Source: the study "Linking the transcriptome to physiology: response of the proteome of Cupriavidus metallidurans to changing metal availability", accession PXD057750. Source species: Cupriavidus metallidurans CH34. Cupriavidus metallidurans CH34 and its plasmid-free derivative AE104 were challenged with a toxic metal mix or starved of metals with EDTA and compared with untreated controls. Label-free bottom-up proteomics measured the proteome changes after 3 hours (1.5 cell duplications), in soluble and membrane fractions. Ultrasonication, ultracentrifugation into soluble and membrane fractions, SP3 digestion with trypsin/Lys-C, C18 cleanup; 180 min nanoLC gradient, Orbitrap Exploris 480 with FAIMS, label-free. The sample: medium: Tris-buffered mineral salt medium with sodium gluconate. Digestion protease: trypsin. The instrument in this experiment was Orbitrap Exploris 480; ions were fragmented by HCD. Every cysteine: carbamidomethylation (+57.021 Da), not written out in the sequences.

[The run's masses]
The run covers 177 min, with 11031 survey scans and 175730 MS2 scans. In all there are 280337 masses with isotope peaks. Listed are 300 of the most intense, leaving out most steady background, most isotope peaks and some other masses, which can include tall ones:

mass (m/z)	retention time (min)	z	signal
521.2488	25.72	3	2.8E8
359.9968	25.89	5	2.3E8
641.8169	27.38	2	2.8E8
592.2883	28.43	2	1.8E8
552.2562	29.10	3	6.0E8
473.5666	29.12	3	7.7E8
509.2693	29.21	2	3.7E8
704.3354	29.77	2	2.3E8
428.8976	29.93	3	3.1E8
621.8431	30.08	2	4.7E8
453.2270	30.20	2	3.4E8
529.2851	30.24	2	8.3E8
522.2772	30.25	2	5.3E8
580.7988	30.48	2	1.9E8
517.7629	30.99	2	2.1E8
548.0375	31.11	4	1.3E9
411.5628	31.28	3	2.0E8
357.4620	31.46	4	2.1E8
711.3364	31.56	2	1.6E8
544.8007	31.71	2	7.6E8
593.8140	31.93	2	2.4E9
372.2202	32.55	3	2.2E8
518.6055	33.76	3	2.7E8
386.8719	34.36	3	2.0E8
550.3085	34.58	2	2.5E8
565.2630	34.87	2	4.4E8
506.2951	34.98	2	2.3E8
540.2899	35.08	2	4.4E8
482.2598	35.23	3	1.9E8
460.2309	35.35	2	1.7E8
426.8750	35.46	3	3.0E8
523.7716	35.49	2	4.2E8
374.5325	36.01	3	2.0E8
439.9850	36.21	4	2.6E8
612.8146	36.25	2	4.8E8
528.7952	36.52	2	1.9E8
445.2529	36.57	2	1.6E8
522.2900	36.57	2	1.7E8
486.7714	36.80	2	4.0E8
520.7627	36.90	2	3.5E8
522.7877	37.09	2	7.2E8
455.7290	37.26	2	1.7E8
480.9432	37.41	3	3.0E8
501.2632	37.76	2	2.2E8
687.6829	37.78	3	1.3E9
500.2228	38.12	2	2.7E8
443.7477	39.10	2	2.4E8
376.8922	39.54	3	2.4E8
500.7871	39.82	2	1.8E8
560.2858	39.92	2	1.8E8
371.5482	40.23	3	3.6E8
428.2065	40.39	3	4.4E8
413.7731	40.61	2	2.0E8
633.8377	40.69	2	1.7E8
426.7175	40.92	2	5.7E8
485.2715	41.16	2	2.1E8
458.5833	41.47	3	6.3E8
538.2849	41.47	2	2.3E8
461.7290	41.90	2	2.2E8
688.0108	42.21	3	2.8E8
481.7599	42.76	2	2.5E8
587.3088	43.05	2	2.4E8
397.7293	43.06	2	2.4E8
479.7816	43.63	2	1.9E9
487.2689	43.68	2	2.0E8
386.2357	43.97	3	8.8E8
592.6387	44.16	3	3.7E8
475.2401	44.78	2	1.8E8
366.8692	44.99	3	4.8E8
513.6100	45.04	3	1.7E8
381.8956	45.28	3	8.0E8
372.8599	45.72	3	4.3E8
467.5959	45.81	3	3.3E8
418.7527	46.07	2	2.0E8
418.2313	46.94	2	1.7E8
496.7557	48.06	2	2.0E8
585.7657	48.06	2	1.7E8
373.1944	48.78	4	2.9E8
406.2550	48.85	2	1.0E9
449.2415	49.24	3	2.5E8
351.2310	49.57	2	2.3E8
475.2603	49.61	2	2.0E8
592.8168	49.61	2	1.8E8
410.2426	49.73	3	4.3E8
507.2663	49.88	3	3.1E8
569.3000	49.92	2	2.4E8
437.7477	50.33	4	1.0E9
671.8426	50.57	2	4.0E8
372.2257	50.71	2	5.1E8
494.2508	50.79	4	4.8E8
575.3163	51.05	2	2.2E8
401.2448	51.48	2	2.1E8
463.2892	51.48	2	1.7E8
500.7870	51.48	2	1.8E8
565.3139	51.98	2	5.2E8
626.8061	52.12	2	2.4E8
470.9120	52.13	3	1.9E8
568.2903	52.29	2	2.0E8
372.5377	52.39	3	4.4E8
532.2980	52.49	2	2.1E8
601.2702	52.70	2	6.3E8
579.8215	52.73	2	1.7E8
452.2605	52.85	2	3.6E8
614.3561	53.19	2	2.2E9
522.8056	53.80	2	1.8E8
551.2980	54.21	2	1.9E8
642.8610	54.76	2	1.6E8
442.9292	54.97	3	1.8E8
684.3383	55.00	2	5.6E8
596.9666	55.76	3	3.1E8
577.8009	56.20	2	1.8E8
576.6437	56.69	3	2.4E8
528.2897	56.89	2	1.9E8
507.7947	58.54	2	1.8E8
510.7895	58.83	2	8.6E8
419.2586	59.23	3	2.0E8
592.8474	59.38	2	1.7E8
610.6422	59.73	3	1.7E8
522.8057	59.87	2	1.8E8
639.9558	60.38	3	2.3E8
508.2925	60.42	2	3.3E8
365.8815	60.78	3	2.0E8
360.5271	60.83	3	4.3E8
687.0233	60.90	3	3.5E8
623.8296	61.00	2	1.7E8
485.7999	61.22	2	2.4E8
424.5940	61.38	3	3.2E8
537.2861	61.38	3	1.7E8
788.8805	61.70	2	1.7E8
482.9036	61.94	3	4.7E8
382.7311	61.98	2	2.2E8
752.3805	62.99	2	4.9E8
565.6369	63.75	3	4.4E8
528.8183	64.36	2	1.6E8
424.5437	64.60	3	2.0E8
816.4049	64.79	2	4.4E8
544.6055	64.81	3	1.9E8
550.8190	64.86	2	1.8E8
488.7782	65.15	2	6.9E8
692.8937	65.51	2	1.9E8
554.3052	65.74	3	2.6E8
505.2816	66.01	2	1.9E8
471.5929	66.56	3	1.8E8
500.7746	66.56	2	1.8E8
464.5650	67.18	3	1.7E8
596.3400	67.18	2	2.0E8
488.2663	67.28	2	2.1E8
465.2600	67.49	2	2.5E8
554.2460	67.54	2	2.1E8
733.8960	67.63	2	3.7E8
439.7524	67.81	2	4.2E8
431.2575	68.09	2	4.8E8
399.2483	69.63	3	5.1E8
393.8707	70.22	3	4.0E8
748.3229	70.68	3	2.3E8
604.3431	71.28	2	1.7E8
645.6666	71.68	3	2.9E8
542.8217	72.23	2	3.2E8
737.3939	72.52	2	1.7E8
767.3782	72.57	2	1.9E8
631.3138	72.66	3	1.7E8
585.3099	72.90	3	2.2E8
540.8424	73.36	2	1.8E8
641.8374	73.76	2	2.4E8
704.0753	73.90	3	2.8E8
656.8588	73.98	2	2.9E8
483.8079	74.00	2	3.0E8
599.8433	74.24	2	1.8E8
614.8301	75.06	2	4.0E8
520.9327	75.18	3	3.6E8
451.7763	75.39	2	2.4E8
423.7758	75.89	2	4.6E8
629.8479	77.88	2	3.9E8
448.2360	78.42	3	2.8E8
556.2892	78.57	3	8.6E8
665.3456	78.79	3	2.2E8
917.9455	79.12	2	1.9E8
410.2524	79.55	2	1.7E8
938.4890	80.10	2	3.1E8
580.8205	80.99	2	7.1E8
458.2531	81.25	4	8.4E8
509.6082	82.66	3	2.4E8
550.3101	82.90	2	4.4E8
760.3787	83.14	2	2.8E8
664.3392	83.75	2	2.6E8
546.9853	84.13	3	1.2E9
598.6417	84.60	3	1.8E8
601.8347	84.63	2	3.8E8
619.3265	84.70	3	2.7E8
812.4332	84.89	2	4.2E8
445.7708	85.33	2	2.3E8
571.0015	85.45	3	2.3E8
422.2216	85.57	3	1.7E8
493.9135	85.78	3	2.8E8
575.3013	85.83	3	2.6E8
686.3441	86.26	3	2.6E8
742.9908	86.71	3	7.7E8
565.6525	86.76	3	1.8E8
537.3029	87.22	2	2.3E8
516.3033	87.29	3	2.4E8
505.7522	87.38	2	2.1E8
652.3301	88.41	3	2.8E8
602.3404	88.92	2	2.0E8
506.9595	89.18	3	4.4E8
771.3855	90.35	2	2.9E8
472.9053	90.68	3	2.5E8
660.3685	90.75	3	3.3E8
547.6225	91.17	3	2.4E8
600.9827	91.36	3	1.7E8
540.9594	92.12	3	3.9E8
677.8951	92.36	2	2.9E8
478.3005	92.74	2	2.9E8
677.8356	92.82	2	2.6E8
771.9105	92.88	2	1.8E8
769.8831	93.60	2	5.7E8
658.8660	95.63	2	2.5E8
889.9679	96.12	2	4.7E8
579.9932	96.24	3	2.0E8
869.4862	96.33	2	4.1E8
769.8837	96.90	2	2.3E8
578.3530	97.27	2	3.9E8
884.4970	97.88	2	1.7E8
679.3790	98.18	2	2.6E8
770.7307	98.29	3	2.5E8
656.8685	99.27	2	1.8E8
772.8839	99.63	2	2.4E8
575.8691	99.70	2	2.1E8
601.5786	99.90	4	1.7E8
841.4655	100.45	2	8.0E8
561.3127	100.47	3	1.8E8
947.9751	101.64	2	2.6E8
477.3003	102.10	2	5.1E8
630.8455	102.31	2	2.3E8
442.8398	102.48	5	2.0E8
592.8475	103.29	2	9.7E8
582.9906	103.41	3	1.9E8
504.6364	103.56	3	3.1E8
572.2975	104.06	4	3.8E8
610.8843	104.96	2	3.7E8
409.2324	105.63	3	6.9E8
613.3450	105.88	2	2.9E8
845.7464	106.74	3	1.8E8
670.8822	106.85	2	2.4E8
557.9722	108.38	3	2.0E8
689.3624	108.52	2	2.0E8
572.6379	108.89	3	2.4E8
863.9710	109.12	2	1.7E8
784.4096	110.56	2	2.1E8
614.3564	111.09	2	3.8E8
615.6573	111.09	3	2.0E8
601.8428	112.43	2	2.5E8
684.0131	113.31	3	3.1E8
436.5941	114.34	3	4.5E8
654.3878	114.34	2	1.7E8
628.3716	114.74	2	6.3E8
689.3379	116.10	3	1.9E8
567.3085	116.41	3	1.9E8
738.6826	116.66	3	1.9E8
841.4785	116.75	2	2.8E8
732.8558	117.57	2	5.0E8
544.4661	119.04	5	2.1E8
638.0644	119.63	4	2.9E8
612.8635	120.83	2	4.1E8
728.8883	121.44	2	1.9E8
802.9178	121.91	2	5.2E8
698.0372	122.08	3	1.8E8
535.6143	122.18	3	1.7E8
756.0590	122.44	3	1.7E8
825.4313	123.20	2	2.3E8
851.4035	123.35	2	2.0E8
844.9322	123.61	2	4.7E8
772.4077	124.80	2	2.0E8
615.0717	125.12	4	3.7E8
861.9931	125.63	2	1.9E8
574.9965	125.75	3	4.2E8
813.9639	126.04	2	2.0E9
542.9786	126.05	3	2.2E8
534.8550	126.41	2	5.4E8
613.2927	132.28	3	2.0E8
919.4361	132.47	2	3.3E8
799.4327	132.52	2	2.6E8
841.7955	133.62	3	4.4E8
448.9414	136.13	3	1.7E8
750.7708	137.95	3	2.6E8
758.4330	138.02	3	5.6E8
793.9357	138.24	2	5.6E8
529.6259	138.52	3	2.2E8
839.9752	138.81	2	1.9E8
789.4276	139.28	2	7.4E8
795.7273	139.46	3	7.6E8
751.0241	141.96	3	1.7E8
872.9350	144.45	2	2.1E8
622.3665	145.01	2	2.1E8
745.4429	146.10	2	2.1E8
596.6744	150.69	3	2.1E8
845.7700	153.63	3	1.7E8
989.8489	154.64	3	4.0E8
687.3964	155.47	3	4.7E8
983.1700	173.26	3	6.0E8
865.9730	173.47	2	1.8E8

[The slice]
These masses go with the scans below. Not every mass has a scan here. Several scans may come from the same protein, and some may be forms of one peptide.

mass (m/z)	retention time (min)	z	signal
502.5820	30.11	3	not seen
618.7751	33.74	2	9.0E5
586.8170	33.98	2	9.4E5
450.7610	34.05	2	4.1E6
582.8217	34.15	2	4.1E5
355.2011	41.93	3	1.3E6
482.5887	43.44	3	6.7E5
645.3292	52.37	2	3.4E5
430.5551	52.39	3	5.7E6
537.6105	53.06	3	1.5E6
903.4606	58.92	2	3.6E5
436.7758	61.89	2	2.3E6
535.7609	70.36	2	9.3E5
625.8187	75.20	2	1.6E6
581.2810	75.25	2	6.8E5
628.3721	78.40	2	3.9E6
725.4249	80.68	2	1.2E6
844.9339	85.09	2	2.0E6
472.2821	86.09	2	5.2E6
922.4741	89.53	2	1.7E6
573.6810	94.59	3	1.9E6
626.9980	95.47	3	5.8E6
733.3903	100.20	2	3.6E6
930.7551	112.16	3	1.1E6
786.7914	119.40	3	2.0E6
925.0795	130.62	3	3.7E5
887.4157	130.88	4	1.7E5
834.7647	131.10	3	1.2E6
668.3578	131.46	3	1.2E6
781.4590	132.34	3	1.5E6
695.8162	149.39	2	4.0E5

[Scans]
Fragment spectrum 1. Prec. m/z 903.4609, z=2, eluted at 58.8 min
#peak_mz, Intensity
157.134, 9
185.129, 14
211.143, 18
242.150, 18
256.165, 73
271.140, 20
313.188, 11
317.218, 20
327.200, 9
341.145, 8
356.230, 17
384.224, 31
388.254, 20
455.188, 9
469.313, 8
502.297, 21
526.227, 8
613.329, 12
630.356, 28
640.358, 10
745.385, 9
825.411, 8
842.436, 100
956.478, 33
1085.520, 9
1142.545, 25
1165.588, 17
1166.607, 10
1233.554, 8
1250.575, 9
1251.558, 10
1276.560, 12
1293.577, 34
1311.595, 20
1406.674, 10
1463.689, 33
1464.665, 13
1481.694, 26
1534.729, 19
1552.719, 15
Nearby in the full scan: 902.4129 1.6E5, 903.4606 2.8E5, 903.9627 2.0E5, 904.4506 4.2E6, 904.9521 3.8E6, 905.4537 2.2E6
Marked peaks: 1165.588 y13, 1142.545 b13-NH3
Best hit: PGSATQVAAGYGVGVSTAGR, about even, 55%; or WNLNLAETATGFAEIR, less likely, 10%; or none of these, less likely, 35%
More than one sequence is compatible with the scan.
From: LysM domain-containing protein (Rmet_4163, Q1LFP6), if the peptide is right

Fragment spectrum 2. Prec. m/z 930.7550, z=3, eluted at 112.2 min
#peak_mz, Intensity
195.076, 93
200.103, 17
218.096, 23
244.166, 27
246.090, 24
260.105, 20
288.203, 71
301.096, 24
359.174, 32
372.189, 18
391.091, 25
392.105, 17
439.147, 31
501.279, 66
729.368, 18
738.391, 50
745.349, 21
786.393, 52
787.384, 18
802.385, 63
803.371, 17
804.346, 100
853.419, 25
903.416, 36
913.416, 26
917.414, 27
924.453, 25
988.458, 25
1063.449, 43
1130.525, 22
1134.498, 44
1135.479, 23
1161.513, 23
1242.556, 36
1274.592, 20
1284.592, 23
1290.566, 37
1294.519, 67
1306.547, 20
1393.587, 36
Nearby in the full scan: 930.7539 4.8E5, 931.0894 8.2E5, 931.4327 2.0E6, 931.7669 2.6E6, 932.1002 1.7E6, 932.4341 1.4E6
Marked peaks: 288.203 y2, 804.346 y7, 903.416 y8, 1063.449 y9, 1294.519 y11, 1393.587 y12, 1161.513 y21(2+), 200.103 b2, 372.189 b4, 1284.592 b13, 391.091 DCD internal, 392.105 CAC internal
Best hit: QAATPALAAVDCDIVCACVGNDDDLR, highly likely, 90%
From: NADP oxidoreductase, coenzyme F420-dependent:6-phosphogluconate dehydrogenase, NAD-binding (Rmet_4459, Q1LEV2)
Probably mixed in: NMITGAAQMDGAILVCSAADGPM[Oxidation]PQTR (3+, m/z 931.43): 246.090 b2, 359.174 b3, 501.279 y4, 787.384 b8, 802.385 y7, 917.414 y8, 988.458 y9, 1274.592 b13, 1306.547 y12

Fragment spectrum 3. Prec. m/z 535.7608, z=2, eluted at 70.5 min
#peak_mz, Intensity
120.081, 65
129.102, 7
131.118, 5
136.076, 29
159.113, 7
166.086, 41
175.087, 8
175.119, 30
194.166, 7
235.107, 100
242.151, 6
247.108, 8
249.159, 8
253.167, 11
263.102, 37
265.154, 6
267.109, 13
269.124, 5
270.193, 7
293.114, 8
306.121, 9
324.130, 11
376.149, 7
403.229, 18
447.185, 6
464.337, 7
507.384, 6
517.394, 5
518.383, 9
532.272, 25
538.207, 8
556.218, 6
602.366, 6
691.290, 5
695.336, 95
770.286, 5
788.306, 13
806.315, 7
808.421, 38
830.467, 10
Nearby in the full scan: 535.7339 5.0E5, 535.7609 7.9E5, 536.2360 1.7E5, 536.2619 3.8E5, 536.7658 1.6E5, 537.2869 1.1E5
Marked peaks: 175.119 y1, 403.229 y3, 532.272 y4, 695.336 y5, 808.421 y6, 263.102 b2, 235.107 a2, 293.114 YE internal, 120.081 F immonium, 136.076 Y immonium
Best hit: DFIYEVER, almost certain, 99%
From: LysM domain-containing protein (Rmet_4163, Q1LFP6)

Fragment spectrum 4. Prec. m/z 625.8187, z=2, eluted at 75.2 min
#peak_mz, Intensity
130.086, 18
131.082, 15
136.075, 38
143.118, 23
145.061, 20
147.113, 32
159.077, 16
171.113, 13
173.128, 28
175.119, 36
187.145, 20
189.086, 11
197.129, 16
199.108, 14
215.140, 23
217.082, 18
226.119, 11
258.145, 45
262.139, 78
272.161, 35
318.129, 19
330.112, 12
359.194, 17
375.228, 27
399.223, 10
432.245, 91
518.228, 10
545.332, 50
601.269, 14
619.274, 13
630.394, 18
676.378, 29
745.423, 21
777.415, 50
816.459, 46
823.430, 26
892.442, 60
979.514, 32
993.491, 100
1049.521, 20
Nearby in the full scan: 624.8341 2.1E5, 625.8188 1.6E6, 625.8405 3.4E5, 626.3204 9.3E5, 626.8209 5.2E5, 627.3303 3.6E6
Marked peaks: 147.113 y1, 262.139 y2, 375.228 y3, 432.245 y4, 545.332 y5, 676.378 y6, 777.415 y7, 892.442 y8, 993.491 y9, 145.061 b2, 258.145 b3, 359.194 b4, 130.086 y1-NH3, 143.118 GL-CO internal, 171.113 GL internal, 187.145 LT-CO internal, 189.086 TD-CO internal, 197.129 LT-H2O internal, 215.140 LT internal, 217.082 TD internal, 318.129 TDT internal, 399.223 IGID internal
Best hit: SGLTDTMIGIDK, almost certain, 99%
From: LysM domain-containing protein (Rmet_4163, Q1LFP6)
Probably mixed in: SALYADAALTVR (2+, m/z 625.84): 159.077 b2, 175.119 y1, 272.161 b3, 630.394 y6, 745.423 y7, 816.459 y8

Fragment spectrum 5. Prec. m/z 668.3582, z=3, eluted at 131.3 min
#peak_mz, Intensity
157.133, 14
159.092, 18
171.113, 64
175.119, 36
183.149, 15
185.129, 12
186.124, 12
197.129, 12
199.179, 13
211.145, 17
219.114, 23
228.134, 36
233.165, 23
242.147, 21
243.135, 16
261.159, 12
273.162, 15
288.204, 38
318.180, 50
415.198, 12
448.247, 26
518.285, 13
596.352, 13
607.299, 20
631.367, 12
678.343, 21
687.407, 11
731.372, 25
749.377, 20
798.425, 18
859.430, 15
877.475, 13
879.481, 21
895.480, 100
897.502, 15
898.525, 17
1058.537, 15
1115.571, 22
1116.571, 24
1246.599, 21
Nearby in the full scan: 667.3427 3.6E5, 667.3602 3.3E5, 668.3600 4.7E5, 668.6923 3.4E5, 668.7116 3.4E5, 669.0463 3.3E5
Marked peaks: 596.352 y6, 798.425 y8, 895.480 y9, 448.247 y9(2+), 1058.537 y10, 1115.571 y11, 1246.599 y12, 171.113 b2, 318.180 b3, 228.134 GLG internal, 607.299 PMAGHL internal, 1116.571 y11 isotope
Best hit: VAFLGLGVMGYPMAGHLAAK, highly likely, 90%
From: NADP oxidoreductase, coenzyme F420-dependent:6-phosphogluconate dehydrogenase, NAD-binding (Rmet_4459, Q1LEV2)

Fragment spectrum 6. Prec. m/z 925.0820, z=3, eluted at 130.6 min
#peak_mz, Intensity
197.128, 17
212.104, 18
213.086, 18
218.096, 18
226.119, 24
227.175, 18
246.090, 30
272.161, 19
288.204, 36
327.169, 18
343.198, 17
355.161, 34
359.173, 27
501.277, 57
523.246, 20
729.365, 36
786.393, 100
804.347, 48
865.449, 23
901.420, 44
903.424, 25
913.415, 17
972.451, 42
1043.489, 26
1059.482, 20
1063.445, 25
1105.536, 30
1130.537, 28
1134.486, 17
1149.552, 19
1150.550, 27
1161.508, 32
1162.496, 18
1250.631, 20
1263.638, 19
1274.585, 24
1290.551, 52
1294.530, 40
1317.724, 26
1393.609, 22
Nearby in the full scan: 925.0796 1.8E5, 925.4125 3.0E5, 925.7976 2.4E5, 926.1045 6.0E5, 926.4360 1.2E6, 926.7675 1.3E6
Against scan 2, the neutral mass is about 17.02 Da lighter. The peaks in common include that scan's y2, y7, y8, y9, y11, y12 and y21(2+). Shifted by that mass: scan 2's b4 to 355.161.
Marked peaks: 288.204 y2, 804.347 y7, 903.424 y8, 1063.445 y9, 1134.486 y10, 1294.530 y11, 1393.609 y12, 1161.508 y21(2+), 355.161 b4, 523.246 b6, 226.119 a3, 327.169 a4
Best hit: [Gln->pyro-Glu]-QAATPALAAVDCDIVCACVGNDDDLR, highly likely, 90%
From: NADP oxidoreductase, coenzyme F420-dependent:6-phosphogluconate dehydrogenase, NAD-binding (Rmet_4459, Q1LEV2)

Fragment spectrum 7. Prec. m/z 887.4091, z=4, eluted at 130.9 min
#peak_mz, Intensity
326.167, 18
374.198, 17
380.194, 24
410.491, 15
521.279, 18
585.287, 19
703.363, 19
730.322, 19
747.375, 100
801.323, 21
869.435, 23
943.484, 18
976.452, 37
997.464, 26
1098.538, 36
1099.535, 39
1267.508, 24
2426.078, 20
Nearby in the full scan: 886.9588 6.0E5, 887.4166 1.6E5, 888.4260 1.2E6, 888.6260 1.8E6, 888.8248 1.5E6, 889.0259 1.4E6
Marked peaks: 521.279 y4, 747.375 y6, 374.198 y6(2+), 976.452 y9, 1267.508 y11, 801.323 b7, 997.464 b9
Best hit: GCHFIDAPVSGGQAGAEQGILTIMCGGDPEAFQR, about even, 60%; or none of these, about even, 40%
From: NADP oxidoreductase, coenzyme F420-dependent:6-phosphogluconate dehydrogenase, NAD-binding (Rmet_4459, Q1LEV2), if the peptide is right

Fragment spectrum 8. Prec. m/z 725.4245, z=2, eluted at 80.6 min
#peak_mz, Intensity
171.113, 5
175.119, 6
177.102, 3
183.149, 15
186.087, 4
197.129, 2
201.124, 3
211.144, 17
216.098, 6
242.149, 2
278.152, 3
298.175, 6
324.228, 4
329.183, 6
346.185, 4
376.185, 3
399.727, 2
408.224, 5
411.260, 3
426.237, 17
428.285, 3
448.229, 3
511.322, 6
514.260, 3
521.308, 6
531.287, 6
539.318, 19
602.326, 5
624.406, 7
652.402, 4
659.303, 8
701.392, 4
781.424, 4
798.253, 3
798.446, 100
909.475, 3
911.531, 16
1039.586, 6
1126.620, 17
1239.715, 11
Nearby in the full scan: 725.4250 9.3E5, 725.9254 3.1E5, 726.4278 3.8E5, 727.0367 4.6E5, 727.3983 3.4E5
Marked peaks: 175.119 y1, 531.287 y5, 602.326 y6, 701.392 y7, 798.446 y8, 399.727 y8(2+), 911.531 y9, 1039.586 y10, 1126.620 y11, 1239.715 y12, 211.144 b2, 324.228 b3, 411.260 b4, 539.318 b5, 652.402 b6, 514.260 y5-NH3, 781.424 y8-NH3, 521.308 b5-H2O, 183.149 a2, 511.322 a5, 624.406 a6, 171.113 VA internal, 197.129 PV internal, 201.124 LS internal, 216.098 SQ internal, 242.149 QI internal, 298.175 PLS internal, 329.183 LSQ internal, 426.237 PLSQ internal
Best hit: IPLSQIPVAPSTAR, almost certain, 99%
From: LysM domain-containing protein (Rmet_4163, Q1LFP6)

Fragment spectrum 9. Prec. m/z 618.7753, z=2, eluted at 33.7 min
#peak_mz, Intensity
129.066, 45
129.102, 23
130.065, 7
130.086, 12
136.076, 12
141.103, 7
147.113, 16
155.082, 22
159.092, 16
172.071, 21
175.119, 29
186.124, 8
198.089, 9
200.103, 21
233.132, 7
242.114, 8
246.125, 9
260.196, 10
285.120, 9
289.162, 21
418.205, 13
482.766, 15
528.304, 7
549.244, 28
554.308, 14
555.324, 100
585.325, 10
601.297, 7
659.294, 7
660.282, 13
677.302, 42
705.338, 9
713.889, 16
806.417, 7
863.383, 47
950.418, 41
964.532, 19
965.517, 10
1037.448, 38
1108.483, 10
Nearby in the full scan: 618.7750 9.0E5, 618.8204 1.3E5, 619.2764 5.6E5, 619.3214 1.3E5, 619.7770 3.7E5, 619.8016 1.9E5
Marked peaks: 175.119 y1, 289.162 y2, 418.205 y3, 549.244 y4, 677.302 y5, 863.383 y6, 950.418 y7, 1037.448 y8, 1108.483 y9, 129.066 b2, 200.103 b3, 659.294 y5-H2O, 660.282 y5-NH3, 159.092 W immonium
Best hit: GAASSWQMENR, almost certain, 99%
From: NADP oxidoreductase, coenzyme F420-dependent:6-phosphogluconate dehydrogenase, NAD-binding (Rmet_4459, Q1LEV2)

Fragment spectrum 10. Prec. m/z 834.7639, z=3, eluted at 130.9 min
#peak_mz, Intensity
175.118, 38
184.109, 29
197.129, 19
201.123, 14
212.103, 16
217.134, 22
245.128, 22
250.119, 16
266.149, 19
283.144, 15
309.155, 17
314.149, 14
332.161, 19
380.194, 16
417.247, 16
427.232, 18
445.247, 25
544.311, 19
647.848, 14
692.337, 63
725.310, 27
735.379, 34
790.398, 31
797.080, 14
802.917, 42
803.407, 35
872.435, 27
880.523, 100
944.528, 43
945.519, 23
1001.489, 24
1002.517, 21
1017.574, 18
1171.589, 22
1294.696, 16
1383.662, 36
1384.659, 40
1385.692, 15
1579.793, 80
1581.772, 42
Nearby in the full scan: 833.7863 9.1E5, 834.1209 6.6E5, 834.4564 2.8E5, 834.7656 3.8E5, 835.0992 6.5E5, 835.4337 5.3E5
Marked peaks: 175.118 y1, 735.379 y7, 872.435 y8, 1001.489 y9, 1171.589 y11, 1383.662 y13, 692.337 y13(2+), 1579.793 y15, 790.398 y15(2+), 212.103 b2, 309.155 b3, 380.194 b4, 1385.692 b14-NH3, 184.109 a2, 266.149 PPA internal, 314.149 PFS-H2O internal, 332.161 PFS internal, 445.247 PFSL internal, 544.311 PFSLV internal, 1384.659 y13 isotope
Best hit: NPPAPFSLVPVPDAVEHGGEVAFR, highly likely, 90%
From: LysM domain-containing protein (Rmet_4163, Q1LFP6)

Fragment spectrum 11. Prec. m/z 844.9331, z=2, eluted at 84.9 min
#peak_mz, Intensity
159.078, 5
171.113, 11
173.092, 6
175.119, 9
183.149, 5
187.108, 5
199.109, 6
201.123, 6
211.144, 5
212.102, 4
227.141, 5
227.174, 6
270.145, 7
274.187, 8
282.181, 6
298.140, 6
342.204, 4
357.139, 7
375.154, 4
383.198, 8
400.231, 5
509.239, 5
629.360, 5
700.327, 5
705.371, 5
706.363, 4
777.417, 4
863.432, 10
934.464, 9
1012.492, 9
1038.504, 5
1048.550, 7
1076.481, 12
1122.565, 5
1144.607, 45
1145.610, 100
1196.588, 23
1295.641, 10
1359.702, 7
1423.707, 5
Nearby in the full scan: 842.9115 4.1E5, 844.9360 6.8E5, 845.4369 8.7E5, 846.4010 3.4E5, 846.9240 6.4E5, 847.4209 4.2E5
Marked peaks: 175.119 y1, 400.231 y3, 705.371 y6, 863.432 y8, 934.464 y9, 1144.607 y11, 173.092 b2, 383.198 y3-NH3, 212.102 b3-H2O, 282.181 PLA internal, 375.154 TGTD internal
Best hit: ATGTDVPLASAFSAPQR, highly likely, 90%
From: LysM domain-containing protein (Rmet_4163, Q1LFP6)

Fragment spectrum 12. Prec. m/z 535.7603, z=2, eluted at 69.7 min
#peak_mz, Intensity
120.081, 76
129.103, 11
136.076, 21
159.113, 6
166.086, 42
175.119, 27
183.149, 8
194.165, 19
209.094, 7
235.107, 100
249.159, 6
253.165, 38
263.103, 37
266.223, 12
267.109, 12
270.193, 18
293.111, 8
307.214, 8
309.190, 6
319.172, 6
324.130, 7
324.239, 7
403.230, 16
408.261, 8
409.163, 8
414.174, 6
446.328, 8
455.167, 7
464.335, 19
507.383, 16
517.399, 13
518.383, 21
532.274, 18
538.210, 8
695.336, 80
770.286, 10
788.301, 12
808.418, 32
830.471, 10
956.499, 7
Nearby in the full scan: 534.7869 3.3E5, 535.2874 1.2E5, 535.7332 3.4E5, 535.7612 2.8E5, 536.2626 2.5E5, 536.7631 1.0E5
Same precursor as scan 3. Shared peaks include that scan's b2, y1, y3, y4, y5 and y6.
Marked peaks: 175.119 y1, 403.230 y3, 532.274 y4, 695.336 y5, 808.418 y6, 263.103 b2, 235.107 a2, 293.111 YE internal, 120.081 F immonium, 136.076 Y immonium
Best hit: DFIYEVER, almost certain, 99%
From: LysM domain-containing protein (Rmet_4163, Q1LFP6)

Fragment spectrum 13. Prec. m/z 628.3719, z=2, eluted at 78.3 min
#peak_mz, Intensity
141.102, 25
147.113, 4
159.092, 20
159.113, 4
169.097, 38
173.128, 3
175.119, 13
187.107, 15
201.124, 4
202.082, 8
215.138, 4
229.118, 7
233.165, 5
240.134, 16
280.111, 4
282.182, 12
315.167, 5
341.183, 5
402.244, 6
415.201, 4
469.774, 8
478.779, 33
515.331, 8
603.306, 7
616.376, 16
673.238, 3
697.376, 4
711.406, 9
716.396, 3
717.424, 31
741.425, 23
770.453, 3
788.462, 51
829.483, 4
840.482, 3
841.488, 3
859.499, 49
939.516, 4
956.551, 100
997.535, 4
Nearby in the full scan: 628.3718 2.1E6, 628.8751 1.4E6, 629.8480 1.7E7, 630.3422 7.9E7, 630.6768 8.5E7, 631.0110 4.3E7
Marked peaks: 175.119 y1, 402.244 y3, 515.331 y4, 616.376 y5, 717.424 y6, 788.462 y7, 859.499 y8, 956.551 y9, 478.779 y9(2+), 187.107 b2, 770.453 y7-H2O, 841.488 y8-H2O, 939.516 y9-NH3, 469.774 y9-H2O(2+), 169.097 b2-H2O, 282.182 b3-H2O, 159.113 a2, 173.128 SL-CO internal, 201.124 SL internal, 215.138 TL internal, 240.134 PAA internal, 341.183 PAAT internal
Best hit: VSLPAATTLQVR, almost certain, 99%
From: LysM domain-containing protein (Rmet_4163, Q1LFP6)

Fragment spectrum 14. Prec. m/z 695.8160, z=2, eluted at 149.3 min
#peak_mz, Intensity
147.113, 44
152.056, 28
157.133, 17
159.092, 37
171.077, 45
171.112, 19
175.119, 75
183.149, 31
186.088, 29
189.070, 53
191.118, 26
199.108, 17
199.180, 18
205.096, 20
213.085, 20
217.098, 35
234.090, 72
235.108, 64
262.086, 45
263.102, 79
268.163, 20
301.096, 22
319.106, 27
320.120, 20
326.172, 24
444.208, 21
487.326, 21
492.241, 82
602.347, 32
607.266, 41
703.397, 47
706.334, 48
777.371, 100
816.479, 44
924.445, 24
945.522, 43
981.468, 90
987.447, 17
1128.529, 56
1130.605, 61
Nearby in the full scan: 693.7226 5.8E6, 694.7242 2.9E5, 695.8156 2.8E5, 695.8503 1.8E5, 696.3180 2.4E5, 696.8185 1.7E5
Marked peaks: 175.119 y1, 492.241 y3, 607.266 y4, 706.334 y5, 777.371 y6, 924.445 y7, 981.468 y8, 1128.529 y9, 263.102 b2, 235.108 a2, 171.112 AV internal, 205.096 FG internal, 159.092 W immonium
Best hit: FDFGFAVDWMR, almost certain, 99%
From: NADP oxidoreductase, coenzyme F420-dependent:6-phosphogluconate dehydrogenase, NAD-binding (Rmet_4459, Q1LEV2)

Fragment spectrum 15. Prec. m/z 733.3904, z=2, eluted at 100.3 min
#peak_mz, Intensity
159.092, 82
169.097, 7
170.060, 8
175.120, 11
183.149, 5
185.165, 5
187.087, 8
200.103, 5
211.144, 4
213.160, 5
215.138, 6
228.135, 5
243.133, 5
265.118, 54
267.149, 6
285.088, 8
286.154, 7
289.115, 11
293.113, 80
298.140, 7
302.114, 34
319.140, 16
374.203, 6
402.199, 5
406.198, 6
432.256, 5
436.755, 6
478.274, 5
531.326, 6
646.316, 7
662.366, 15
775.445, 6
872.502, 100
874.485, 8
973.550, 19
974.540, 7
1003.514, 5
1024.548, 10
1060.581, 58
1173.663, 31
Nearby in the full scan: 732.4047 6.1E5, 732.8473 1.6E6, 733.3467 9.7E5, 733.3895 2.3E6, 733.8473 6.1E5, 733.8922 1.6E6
Marked peaks: 175.120 y1, 432.256 y4, 531.326 y5, 662.366 y6, 775.445 y7, 872.502 y8, 436.755 y8(2+), 973.550 y9, 1060.581 y10, 1173.663 y11, 293.113 b2, 406.198 b3, 478.274 y9-H2O(2+), 265.118 a2, 183.149 PL-CO internal, 211.144 PL internal, 215.138 EI-CO internal, 243.133 EI internal
Best hit: YEISTPLMVTGVR, almost certain, 99%
From: LysM domain-containing protein (Rmet_4163, Q1LFP6)

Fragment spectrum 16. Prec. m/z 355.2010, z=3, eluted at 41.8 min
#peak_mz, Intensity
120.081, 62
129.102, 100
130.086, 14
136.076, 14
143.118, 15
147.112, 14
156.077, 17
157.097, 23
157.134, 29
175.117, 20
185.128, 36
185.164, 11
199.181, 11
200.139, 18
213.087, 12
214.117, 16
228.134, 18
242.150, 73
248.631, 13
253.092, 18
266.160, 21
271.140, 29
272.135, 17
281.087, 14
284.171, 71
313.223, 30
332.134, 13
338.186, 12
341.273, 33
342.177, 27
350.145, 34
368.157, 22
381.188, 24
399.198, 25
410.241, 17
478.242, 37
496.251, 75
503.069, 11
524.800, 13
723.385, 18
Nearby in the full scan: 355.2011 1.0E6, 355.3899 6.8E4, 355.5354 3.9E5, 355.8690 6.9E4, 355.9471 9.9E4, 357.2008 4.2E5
Marked peaks: none
Best hit: no confident match

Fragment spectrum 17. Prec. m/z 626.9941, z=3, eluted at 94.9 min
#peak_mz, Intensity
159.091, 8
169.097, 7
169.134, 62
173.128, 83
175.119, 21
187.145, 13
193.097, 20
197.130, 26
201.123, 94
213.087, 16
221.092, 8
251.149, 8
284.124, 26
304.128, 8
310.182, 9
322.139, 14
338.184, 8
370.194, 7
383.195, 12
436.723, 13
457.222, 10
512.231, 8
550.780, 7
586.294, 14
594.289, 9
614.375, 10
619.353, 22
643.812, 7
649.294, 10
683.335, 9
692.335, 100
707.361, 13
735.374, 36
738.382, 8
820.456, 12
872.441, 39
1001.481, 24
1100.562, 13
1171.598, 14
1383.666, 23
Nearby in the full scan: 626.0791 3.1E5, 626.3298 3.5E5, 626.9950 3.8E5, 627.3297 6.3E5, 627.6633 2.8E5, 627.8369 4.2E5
Relative to scan 10, this peptide measures about 623.31 Da lighter. The peaks in common include that scan's y1, y7, y8, y9, y11, y13 and y13(2+).
Marked peaks: 175.119 y1, 735.374 y7, 872.441 y8, 436.723 y8(2+), 1001.481 y9, 1100.562 y10, 550.780 y10(2+), 1171.598 y11, 586.294 y11(2+), 643.812 y12(2+), 1383.666 y13, 692.335 y13(2+), 201.123 b2, 683.335 y13-H2O(2+), 173.128 a2, 169.134 VP-CO internal, 197.130 VP internal, 213.087 PD internal, 284.124 PDA internal, 383.195 VPDA internal, 649.294 PDAVEH internal
Best hit: SLVPVPDAVEHGGEVAFR, almost certain, 99%
From: LysM domain-containing protein (Rmet_4163, Q1LFP6)

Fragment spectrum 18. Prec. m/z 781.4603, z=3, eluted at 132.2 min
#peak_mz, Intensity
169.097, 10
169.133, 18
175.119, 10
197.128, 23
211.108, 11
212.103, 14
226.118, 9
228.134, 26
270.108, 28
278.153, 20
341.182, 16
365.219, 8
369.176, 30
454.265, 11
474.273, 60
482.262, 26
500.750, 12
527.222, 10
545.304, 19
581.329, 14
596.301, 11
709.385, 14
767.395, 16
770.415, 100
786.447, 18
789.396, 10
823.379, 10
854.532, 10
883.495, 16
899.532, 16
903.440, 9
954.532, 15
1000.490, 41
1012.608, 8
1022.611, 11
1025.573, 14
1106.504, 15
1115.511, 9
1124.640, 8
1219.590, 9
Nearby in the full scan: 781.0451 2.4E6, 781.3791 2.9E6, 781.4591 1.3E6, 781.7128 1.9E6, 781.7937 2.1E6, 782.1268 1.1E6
Marked peaks: 175.119 y1, 545.304 y5, 770.415 y7, 883.495 y8, 954.532 y9, 1025.573 y10, 1124.640 y11, 1022.611 b10, 899.532 b18(2+), 365.219 PAPV internal
Best hit: LSKPMALLPAPVVAALPQPVSSR, highly likely, 90%
From: LysM domain-containing protein (Rmet_4163, Q1LFP6)
Probably mixed in: VQPGDVLVADMTDPNWEPVMK (3+, m/z 781.05): 228.134 b2, 278.153 y2, 474.273 y4, 596.301 b6, 709.385 b7, 789.396 y6, 903.440 y7, 1000.490 y8, 1115.511 y9

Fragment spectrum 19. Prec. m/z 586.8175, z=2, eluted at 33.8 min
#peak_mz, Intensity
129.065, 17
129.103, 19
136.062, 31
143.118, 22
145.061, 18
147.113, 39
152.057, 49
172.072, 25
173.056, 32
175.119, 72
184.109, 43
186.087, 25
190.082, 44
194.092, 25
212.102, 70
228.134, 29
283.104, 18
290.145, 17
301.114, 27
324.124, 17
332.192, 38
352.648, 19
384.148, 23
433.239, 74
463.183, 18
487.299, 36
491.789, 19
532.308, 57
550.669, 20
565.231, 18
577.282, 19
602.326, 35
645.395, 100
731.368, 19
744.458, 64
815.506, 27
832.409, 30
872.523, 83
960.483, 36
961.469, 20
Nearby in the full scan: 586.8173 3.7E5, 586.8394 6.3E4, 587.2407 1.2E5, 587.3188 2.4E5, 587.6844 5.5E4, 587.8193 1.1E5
Marked peaks: 147.113 y1, 332.192 y4, 433.239 y5, 532.308 y6, 645.395 y7, 744.458 y8, 815.506 y9, 872.523 y10, 173.056 b2, 301.114 b3, 129.103 y1-H2O, 491.789 y11-H2O(2+), 283.104 b3-H2O, 145.061 a2, 129.065 GA internal, 186.087 GQ internal, 228.134 GAV internal
Best hit: DGQGAVIVTGGAK, almost certain, 99%
From: LysM domain-containing protein (Rmet_4163, Q1LFP6)

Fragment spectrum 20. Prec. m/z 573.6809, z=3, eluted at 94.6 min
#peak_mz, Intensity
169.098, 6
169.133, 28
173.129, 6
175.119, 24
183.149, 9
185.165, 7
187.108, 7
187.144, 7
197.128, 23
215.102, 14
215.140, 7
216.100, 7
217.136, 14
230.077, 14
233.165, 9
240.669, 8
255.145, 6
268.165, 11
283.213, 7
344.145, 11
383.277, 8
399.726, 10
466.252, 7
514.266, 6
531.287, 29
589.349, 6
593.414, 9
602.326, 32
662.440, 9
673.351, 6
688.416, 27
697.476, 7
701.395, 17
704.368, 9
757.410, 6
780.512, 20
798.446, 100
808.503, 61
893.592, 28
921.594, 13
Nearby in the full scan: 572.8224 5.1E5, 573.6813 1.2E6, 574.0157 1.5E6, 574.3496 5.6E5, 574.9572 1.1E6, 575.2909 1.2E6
Relative to scan 8, the neutral mass is about 269.19 Da heavier. Shared peaks include scan 8's y1, y5, y6, y7, y8 and y8(2+). Moved by the same mass: that scan's b3 to 593.414 (b5 here), b5 to 808.503 (b7 here), b6 to 921.594 (b8 here).
Marked peaks: 175.119 y1, 531.287 y5, 602.326 y6, 701.395 y7, 798.446 y8, 399.726 y8(2+), 383.277 b3, 240.669 b4(2+), 593.414 b5, 808.503 b7, 921.594 b8, 514.266 y5-NH3, 662.440 b6-H2O, 780.512 a7, 893.592 a8, 169.098 AP internal, 169.133 PV-CO internal, 197.128 PV internal, 216.100 SQ internal, 268.165 PVA internal
Best hit: IRIPLSQIPVAPSTAR, almost certain, 99%
From: LysM domain-containing protein (Rmet_4163, Q1LFP6)

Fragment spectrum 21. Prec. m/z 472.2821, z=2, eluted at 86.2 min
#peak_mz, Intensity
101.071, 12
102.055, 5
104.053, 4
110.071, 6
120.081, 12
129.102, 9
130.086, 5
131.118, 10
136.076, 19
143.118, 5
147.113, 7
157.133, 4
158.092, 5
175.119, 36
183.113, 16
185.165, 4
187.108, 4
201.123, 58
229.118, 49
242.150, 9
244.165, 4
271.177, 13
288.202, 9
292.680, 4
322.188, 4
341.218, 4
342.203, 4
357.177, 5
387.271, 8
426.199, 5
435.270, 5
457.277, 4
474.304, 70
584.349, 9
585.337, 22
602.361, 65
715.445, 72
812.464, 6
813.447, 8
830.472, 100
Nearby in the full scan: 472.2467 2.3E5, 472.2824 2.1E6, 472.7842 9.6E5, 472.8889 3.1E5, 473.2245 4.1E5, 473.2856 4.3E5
Marked peaks: 175.119 y1, 288.202 y2, 387.271 y3, 474.304 y4, 602.361 y5, 715.445 y6, 830.472 y7, 229.118 b2, 342.203 b3, 158.092 y1-NH3, 271.177 y2-NH3, 457.277 y4-NH3, 584.349 y5-H2O, 585.337 y5-NH3, 292.680 y5-H2O(2+), 812.464 y7-H2O, 813.447 y7-NH3, 201.123 a2, 187.108 SV internal, 242.150 LQ internal, 357.177 DLQ internal, 101.071 Q immonium
Best hit: IDLQSVLR, almost certain, 99%
From: LysM domain-containing protein (Rmet_4163, Q1LFP6)

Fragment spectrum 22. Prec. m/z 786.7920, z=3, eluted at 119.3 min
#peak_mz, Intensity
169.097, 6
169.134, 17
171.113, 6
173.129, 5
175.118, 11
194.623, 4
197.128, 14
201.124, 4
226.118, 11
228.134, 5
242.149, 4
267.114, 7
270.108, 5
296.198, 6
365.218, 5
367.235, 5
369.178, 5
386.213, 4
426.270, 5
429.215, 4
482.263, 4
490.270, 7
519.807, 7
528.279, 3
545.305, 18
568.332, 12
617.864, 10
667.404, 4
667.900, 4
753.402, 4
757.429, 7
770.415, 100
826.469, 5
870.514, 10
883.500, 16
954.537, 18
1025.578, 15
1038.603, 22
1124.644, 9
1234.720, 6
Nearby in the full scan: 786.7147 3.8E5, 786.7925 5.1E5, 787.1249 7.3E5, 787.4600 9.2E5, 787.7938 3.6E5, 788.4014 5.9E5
Against scan 18, this peptide measures about 16.00 Da heavier. Recurring here: that scan's y1, y5, y7, y8, y9, y10 and y11. Moved by the same mass: scan 18's b10 to 1038.603.
Marked peaks: 175.118 y1, 545.305 y5, 770.415 y7, 883.500 y8, 954.537 y9, 1025.578 y10, 1124.644 y11, 201.124 b2, 426.270 b4, 757.429 b7, 870.514 b8, 1038.603 b10, 519.807 b10(2+), 568.332 b11(2+), 1234.720 b12, 617.864 b12(2+), 667.404 b13(2+), 528.279 y5-NH3, 173.129 a2, 169.097 PA internal, 169.134 PV-CO internal, 171.113 VA internal, 197.128 PV internal, 226.118 PQ internal, 242.149 VAA internal, 296.198 PVV internal, 365.218 PAPV internal, 367.235 APVV internal, 429.215 PM[Oxidation]AL internal, 667.900 b13(2+) isotope
Best hit: LSKPM[Oxidation]ALLPAPVVAALPQPVSSR, almost certain, 99%
From: LysM domain-containing protein (Rmet_4163, Q1LFP6)

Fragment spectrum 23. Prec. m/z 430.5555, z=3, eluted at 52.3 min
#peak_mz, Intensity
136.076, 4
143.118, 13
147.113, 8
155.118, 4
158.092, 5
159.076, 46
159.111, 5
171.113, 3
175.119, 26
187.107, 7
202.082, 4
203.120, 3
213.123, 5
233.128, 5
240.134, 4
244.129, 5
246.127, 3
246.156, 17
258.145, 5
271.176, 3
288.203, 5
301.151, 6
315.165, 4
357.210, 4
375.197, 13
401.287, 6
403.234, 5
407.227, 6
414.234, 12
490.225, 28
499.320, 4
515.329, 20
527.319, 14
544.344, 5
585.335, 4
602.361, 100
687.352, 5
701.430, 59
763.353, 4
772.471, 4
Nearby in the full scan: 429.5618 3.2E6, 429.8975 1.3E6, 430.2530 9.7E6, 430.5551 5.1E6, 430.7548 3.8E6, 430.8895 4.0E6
Marked peaks: 175.119 y1, 246.156 y2, 375.197 y3, 490.225 y4, 244.129 b2, 357.210 b3, 414.234 b4, 527.319 b5, 687.352 b6, 158.092 y1-NH3, 499.320 a5
Best hit: KDLGLCLDEAR, almost certain, 99%
From: NADP oxidoreductase, coenzyme F420-dependent:6-phosphogluconate dehydrogenase, NAD-binding (Rmet_4459, Q1LEV2)
Probably mixed in: SAVSNLLR (2+, m/z 430.25): 159.076 b2, 258.145 b3, 288.203 y2, 401.287 y3, 515.329 y4, 602.361 y5, 701.430 y6, 772.471 y7

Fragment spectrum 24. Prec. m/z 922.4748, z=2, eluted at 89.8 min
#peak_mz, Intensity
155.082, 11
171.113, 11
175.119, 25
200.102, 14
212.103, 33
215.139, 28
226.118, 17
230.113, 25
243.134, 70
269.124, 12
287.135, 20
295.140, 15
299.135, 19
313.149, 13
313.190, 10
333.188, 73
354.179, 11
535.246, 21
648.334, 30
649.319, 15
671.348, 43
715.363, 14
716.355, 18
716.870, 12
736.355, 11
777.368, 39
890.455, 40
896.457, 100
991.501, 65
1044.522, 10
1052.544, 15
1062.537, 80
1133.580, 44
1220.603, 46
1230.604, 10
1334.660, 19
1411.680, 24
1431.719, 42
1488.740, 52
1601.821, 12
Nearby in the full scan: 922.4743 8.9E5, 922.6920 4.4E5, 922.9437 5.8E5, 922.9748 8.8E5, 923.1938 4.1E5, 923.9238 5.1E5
Marked peaks: 175.119 y1, 333.188 y3, 535.246 y5, 648.334 y6, 777.368 y7, 890.455 y8, 991.501 y9, 1062.537 y10, 1133.580 y11, 1220.603 y12, 1334.660 y13, 1431.719 y14, 716.355 y14(2+), 1488.740 y15, 1601.821 y16, 243.134 b2, 1044.522 y10-H2O, 736.355 y15-NH3(2+), 215.139 a2, 155.082 GP internal, 171.113 IG internal, 212.103 PN internal, 269.124 GPN internal, 299.135 PNS internal
Best hit: IEIGPNSAATLELSDGTR, almost certain, 99%
From: LysM domain-containing protein (Rmet_4163, Q1LFP6)
Probably mixed in: TQGIFTQQGSQSASQGSTVAPSQPMMGVPQPSSQPR (4+, m/z 922.69): 230.113 b2, 287.135 b3, 671.348 y6, 896.457 y8, 1052.544 y10, 1411.680 y13

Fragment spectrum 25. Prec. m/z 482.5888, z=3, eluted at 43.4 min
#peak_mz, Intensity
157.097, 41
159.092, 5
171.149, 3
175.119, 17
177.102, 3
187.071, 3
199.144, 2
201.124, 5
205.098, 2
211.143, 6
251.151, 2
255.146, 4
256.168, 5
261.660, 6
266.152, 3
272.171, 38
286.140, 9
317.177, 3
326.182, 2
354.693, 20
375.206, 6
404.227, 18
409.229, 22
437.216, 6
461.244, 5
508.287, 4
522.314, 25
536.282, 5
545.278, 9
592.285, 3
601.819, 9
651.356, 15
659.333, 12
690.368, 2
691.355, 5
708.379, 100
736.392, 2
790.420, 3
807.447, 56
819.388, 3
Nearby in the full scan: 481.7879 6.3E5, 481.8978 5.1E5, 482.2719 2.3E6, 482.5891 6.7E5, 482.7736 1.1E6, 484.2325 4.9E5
Marked peaks: 175.119 y1, 266.152 y4(2+), 545.278 y9(2+), 601.819 y10(2+), 659.333 y11(2+)
Best hit: KDLGLCLDEARR, highly likely, 90%
From: NADP oxidoreductase, coenzyme F420-dependent:6-phosphogluconate dehydrogenase, NAD-binding (Rmet_4459, Q1LEV2)

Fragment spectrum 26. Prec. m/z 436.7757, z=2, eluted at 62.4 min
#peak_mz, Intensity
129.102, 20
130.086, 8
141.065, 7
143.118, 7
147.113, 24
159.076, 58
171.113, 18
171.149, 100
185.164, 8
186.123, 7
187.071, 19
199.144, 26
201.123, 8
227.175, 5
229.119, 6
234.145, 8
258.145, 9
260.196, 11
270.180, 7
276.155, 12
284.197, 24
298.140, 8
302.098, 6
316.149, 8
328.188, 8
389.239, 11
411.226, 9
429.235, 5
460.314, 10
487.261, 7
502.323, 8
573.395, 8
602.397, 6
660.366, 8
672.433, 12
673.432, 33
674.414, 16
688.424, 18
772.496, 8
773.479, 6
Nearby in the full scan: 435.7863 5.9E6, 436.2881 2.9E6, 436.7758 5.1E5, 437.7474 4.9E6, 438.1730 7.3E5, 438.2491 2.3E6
Marked peaks: 147.113 y1, 234.145 y2, 674.414 y6, 773.479 y7, 199.144 b2, 129.102 y1-H2O, 130.086 y1-NH3, 171.149 a2, 328.188 VLD internal
Best hit: VVLDVISK, almost certain, 98%
From: NADP oxidoreductase, coenzyme F420-dependent:6-phosphogluconate dehydrogenase, NAD-binding (Rmet_4459, Q1LEV2)
Probably mixed in: DADLSLIK (2+, m/z 437.75): 187.071 b2, 260.196 y2, 302.098 b3, 460.314 y4, 573.395 y5, 688.424 y6

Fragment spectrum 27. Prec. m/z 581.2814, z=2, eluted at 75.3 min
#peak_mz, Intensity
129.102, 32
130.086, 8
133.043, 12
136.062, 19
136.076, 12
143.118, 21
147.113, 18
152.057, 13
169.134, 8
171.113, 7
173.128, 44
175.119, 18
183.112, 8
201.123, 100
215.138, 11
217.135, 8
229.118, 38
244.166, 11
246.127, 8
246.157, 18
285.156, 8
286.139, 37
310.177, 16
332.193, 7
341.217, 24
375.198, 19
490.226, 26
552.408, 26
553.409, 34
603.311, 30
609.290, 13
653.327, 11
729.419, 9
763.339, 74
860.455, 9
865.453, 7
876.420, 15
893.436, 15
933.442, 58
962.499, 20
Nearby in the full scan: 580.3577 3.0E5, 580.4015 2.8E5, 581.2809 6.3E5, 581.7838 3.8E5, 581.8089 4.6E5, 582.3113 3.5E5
Relative to scan 23, this peptide measures about 128.10 Da lighter. Recurring here: that scan's y1, y2, y3 and y4. Moved by the same mass: that scan's b3 to 229.118 (b2 here), b4 to 286.139 (b3 here).
Marked peaks: 175.119 y1, 246.157 y2, 375.198 y3, 490.226 y4, 603.311 y5, 763.339 y6, 876.420 y7, 933.442 y8, 229.118 b2, 286.139 b3, 201.123 a2, 143.118 LG-CO internal, 171.113 LG internal, 133.043 C(cam) immonium
Best hit: DLGLCLDEAR, almost certain, 99%
From: NADP oxidoreductase, coenzyme F420-dependent:6-phosphogluconate dehydrogenase, NAD-binding (Rmet_4459, Q1LEV2)

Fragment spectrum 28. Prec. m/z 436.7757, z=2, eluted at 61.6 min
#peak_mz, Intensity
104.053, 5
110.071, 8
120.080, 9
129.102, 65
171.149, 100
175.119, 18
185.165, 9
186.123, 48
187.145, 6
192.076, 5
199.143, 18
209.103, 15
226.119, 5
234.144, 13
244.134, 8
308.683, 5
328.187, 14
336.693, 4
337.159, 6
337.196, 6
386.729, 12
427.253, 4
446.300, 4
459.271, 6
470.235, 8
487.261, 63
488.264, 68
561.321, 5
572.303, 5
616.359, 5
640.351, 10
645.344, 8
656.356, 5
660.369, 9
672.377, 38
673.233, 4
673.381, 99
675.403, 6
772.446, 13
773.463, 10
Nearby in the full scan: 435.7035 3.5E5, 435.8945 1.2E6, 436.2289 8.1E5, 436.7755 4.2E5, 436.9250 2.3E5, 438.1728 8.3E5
Marked peaks: 234.144 y2, 446.300 y4, 561.321 y5, 199.143 b2, 427.253 b4, 129.102 y1-H2O, 171.149 a2, 328.187 VLD internal
Best hit: VVLDVISK, almost certain, 99%
From: NADP oxidoreductase, coenzyme F420-dependent:6-phosphogluconate dehydrogenase, NAD-binding (Rmet_4459, Q1LEV2)

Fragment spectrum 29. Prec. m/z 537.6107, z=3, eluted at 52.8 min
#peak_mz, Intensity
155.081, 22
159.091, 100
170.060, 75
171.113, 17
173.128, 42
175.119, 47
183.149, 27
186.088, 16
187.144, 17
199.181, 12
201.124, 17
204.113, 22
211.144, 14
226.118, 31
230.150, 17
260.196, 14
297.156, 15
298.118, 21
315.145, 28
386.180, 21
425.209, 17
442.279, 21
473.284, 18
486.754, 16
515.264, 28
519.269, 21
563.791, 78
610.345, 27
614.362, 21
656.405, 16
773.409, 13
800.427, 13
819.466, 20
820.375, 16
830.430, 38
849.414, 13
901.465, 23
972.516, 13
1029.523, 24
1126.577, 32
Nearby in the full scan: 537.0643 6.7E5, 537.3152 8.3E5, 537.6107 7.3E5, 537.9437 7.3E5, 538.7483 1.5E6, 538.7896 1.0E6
Marked peaks: 175.119 y1, 473.284 y5, 610.345 y6, 773.409 y7, 830.430 y8, 901.465 y9, 486.754 y10(2+), 1029.523 y11, 515.264 y11(2+), 1126.577 y12, 563.791 y12(2+), 315.145 b2, 386.180 b3, 298.118 b2-NH3, 155.081 PG internal, 171.113 AV internal, 226.118 PGA internal, 297.156 PGAA internal, 159.091 W immonium
Best hit: WQAVPGAAGYHAGVAR, almost certain, 99%
From: LysM domain-containing protein (Rmet_4163, Q1LFP6)

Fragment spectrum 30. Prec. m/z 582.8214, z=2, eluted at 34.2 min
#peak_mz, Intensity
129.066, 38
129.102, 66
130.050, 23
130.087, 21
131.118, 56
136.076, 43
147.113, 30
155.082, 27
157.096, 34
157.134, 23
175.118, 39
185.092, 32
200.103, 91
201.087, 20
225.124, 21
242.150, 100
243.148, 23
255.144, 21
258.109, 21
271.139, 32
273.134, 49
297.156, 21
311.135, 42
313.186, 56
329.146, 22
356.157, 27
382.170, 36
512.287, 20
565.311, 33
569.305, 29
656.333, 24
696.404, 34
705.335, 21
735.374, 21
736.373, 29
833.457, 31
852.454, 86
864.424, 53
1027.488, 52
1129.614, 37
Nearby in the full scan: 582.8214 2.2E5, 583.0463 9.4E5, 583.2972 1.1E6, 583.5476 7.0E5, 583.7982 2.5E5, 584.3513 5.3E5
Marked peaks: 175.118 y1, 569.305 y5, 656.333 y6, 852.454 y8, 313.186 b3, 157.134 a2
Best hit: LAQPVSPAPER, highly likely, 90%
From: Alpha-ribazole phosphatase, Phosphoglycerate mutase family protein (Rmet_2783, Q1LJM0)

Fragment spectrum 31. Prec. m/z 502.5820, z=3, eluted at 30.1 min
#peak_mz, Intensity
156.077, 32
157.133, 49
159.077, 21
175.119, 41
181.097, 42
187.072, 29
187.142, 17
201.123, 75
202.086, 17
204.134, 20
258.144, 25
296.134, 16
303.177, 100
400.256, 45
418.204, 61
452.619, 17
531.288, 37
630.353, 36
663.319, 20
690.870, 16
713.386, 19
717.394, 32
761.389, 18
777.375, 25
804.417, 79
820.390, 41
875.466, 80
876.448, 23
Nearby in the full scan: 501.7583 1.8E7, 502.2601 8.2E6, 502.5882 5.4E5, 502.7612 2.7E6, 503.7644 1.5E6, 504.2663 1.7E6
Marked peaks: 175.119 y1, 303.177 y3, 418.204 y4, 531.288 y5, 630.353 y6, 717.394 y7, 804.417 y8, 875.466 y9, 663.319 y13-NH3(2+), 159.077 AS internal, 187.072 DA internal, 296.134 HAS internal
Best hit: YQTTHASSVIDAGR, almost certain, 99%
From: Transcriptional regulator, TetR family (Rmet_4887, Q1LDM7)

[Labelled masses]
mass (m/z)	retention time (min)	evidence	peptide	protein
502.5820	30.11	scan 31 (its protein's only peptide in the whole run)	YQTTHASSVIDAGR	Transcriptional regulator, TetR family (Q1LDM7) (rests on one peptide)
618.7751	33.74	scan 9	GAASSWQMENR	NADP oxidoreductase, coenzyme F420-dependent:6-phosphogluconate dehydrogenase, NAD-binding (Q1LEV2)
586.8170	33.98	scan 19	DGQGAVIVTGGAK	LysM domain-containing protein (Q1LFP6)
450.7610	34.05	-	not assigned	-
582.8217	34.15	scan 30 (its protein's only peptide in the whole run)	LAQPVSPAPER	Alpha-ribazole phosphatase, Phosphoglycerate mutase family protein (Q1LJM0) (rests on one peptide)
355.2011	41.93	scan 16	not assigned	-
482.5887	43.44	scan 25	KDLGLCLDEARR	NADP oxidoreductase, coenzyme F420-dependent:6-phosphogluconate dehydrogenase, NAD-binding (Q1LEV2)
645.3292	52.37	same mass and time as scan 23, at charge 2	KDLGLCLDEAR	NADP oxidoreductase, coenzyme F420-dependent:6-phosphogluconate dehydrogenase, NAD-binding (Q1LEV2)
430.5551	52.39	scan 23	KDLGLCLDEAR	NADP oxidoreductase, coenzyme F420-dependent:6-phosphogluconate dehydrogenase, NAD-binding (Q1LEV2)
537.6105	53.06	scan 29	WQAVPGAAGYHAGVAR	LysM domain-containing protein (Q1LFP6)
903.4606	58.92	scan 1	PGSATQVAAGYGVGVSTAGR (uncertain)	LysM domain-containing protein (Q1LFP6), if the peptide is right
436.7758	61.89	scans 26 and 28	VVLDVISK	NADP oxidoreductase, coenzyme F420-dependent:6-phosphogluconate dehydrogenase, NAD-binding (Q1LEV2)
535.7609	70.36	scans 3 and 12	DFIYEVER	LysM domain-containing protein (Q1LFP6)
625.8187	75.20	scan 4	SGLTDTMIGIDK	LysM domain-containing protein (Q1LFP6)
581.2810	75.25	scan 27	DLGLCLDEAR	NADP oxidoreductase, coenzyme F420-dependent:6-phosphogluconate dehydrogenase, NAD-binding (Q1LEV2)
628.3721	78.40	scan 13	VSLPAATTLQVR	LysM domain-containing protein (Q1LFP6)
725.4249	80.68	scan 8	IPLSQIPVAPSTAR	LysM domain-containing protein (Q1LFP6)
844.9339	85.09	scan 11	ATGTDVPLASAFSAPQR	LysM domain-containing protein (Q1LFP6)
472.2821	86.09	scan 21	IDLQSVLR	LysM domain-containing protein (Q1LFP6)
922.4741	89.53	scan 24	IEIGPNSAATLELSDGTR	LysM domain-containing protein (Q1LFP6)
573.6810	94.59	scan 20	IRIPLSQIPVAPSTAR	LysM domain-containing protein (Q1LFP6)
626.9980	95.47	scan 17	SLVPVPDAVEHGGEVAFR	LysM domain-containing protein (Q1LFP6)
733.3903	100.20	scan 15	YEISTPLMVTGVR	LysM domain-containing protein (Q1LFP6)
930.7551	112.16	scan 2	QAATPALAAVDCDIVCACVGNDDDLR	NADP oxidoreductase, coenzyme F420-dependent:6-phosphogluconate dehydrogenase, NAD-binding (Q1LEV2)
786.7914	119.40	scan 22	LSKPM[Oxidation]ALLPAPVVAALPQPVSSR	LysM domain-containing protein (Q1LFP6)
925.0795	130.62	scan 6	[Gln->pyro-Glu]-QAATPALAAVDCDIVCACVGNDDDLR	NADP oxidoreductase, coenzyme F420-dependent:6-phosphogluconate dehydrogenase, NAD-binding (Q1LEV2)
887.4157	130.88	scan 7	GCHFIDAPVSGGQAGAEQGILTIMCGGDPEAFQR (uncertain)	NADP oxidoreductase, coenzyme F420-dependent:6-phosphogluconate dehydrogenase, NAD-binding (Q1LEV2), if the peptide is right
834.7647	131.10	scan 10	NPPAPFSLVPVPDAVEHGGEVAFR	LysM domain-containing protein (Q1LFP6)
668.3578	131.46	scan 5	VAFLGLGVMGYPMAGHLAAK	NADP oxidoreductase, coenzyme F420-dependent:6-phosphogluconate dehydrogenase, NAD-binding (Q1LEV2)
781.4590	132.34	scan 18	LSKPMALLPAPVVAALPQPVSSR	LysM domain-containing protein (Q1LFP6)
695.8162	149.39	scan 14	FDFGFAVDWMR	NADP oxidoreductase, coenzyme F420-dependent:6-phosphogluconate dehydrogenase, NAD-binding (Q1LEV2)

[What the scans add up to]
- Scans 2, 5, 6, 9, 14, 23, 25, 26, 27 and 28: 8 peptides of NADP oxidoreductase, coenzyme F420-dependent:6-phosphogluconate dehydrogenase, NAD-binding (Rmet_4459, Q1LEV2). These scans cover residues 3-22, 50-75, 204-222 and 231-253 of its 291 residues. Scan 7 may belong here too.
- Scans 3, 4, 8, 10, 11, 12, 13, 15, 17, 18, 19, 20, 21, 22, 24 and 29: 14 peptides of LysM domain-containing protein (Rmet_4163, Q1LFP6). These scans cover residues 36-43, 82-97, 124-153, 161-172, 189-201, 251-273, 279-294, 348-371 and 511-548 of its 556 residues. Scan 1 may belong here too.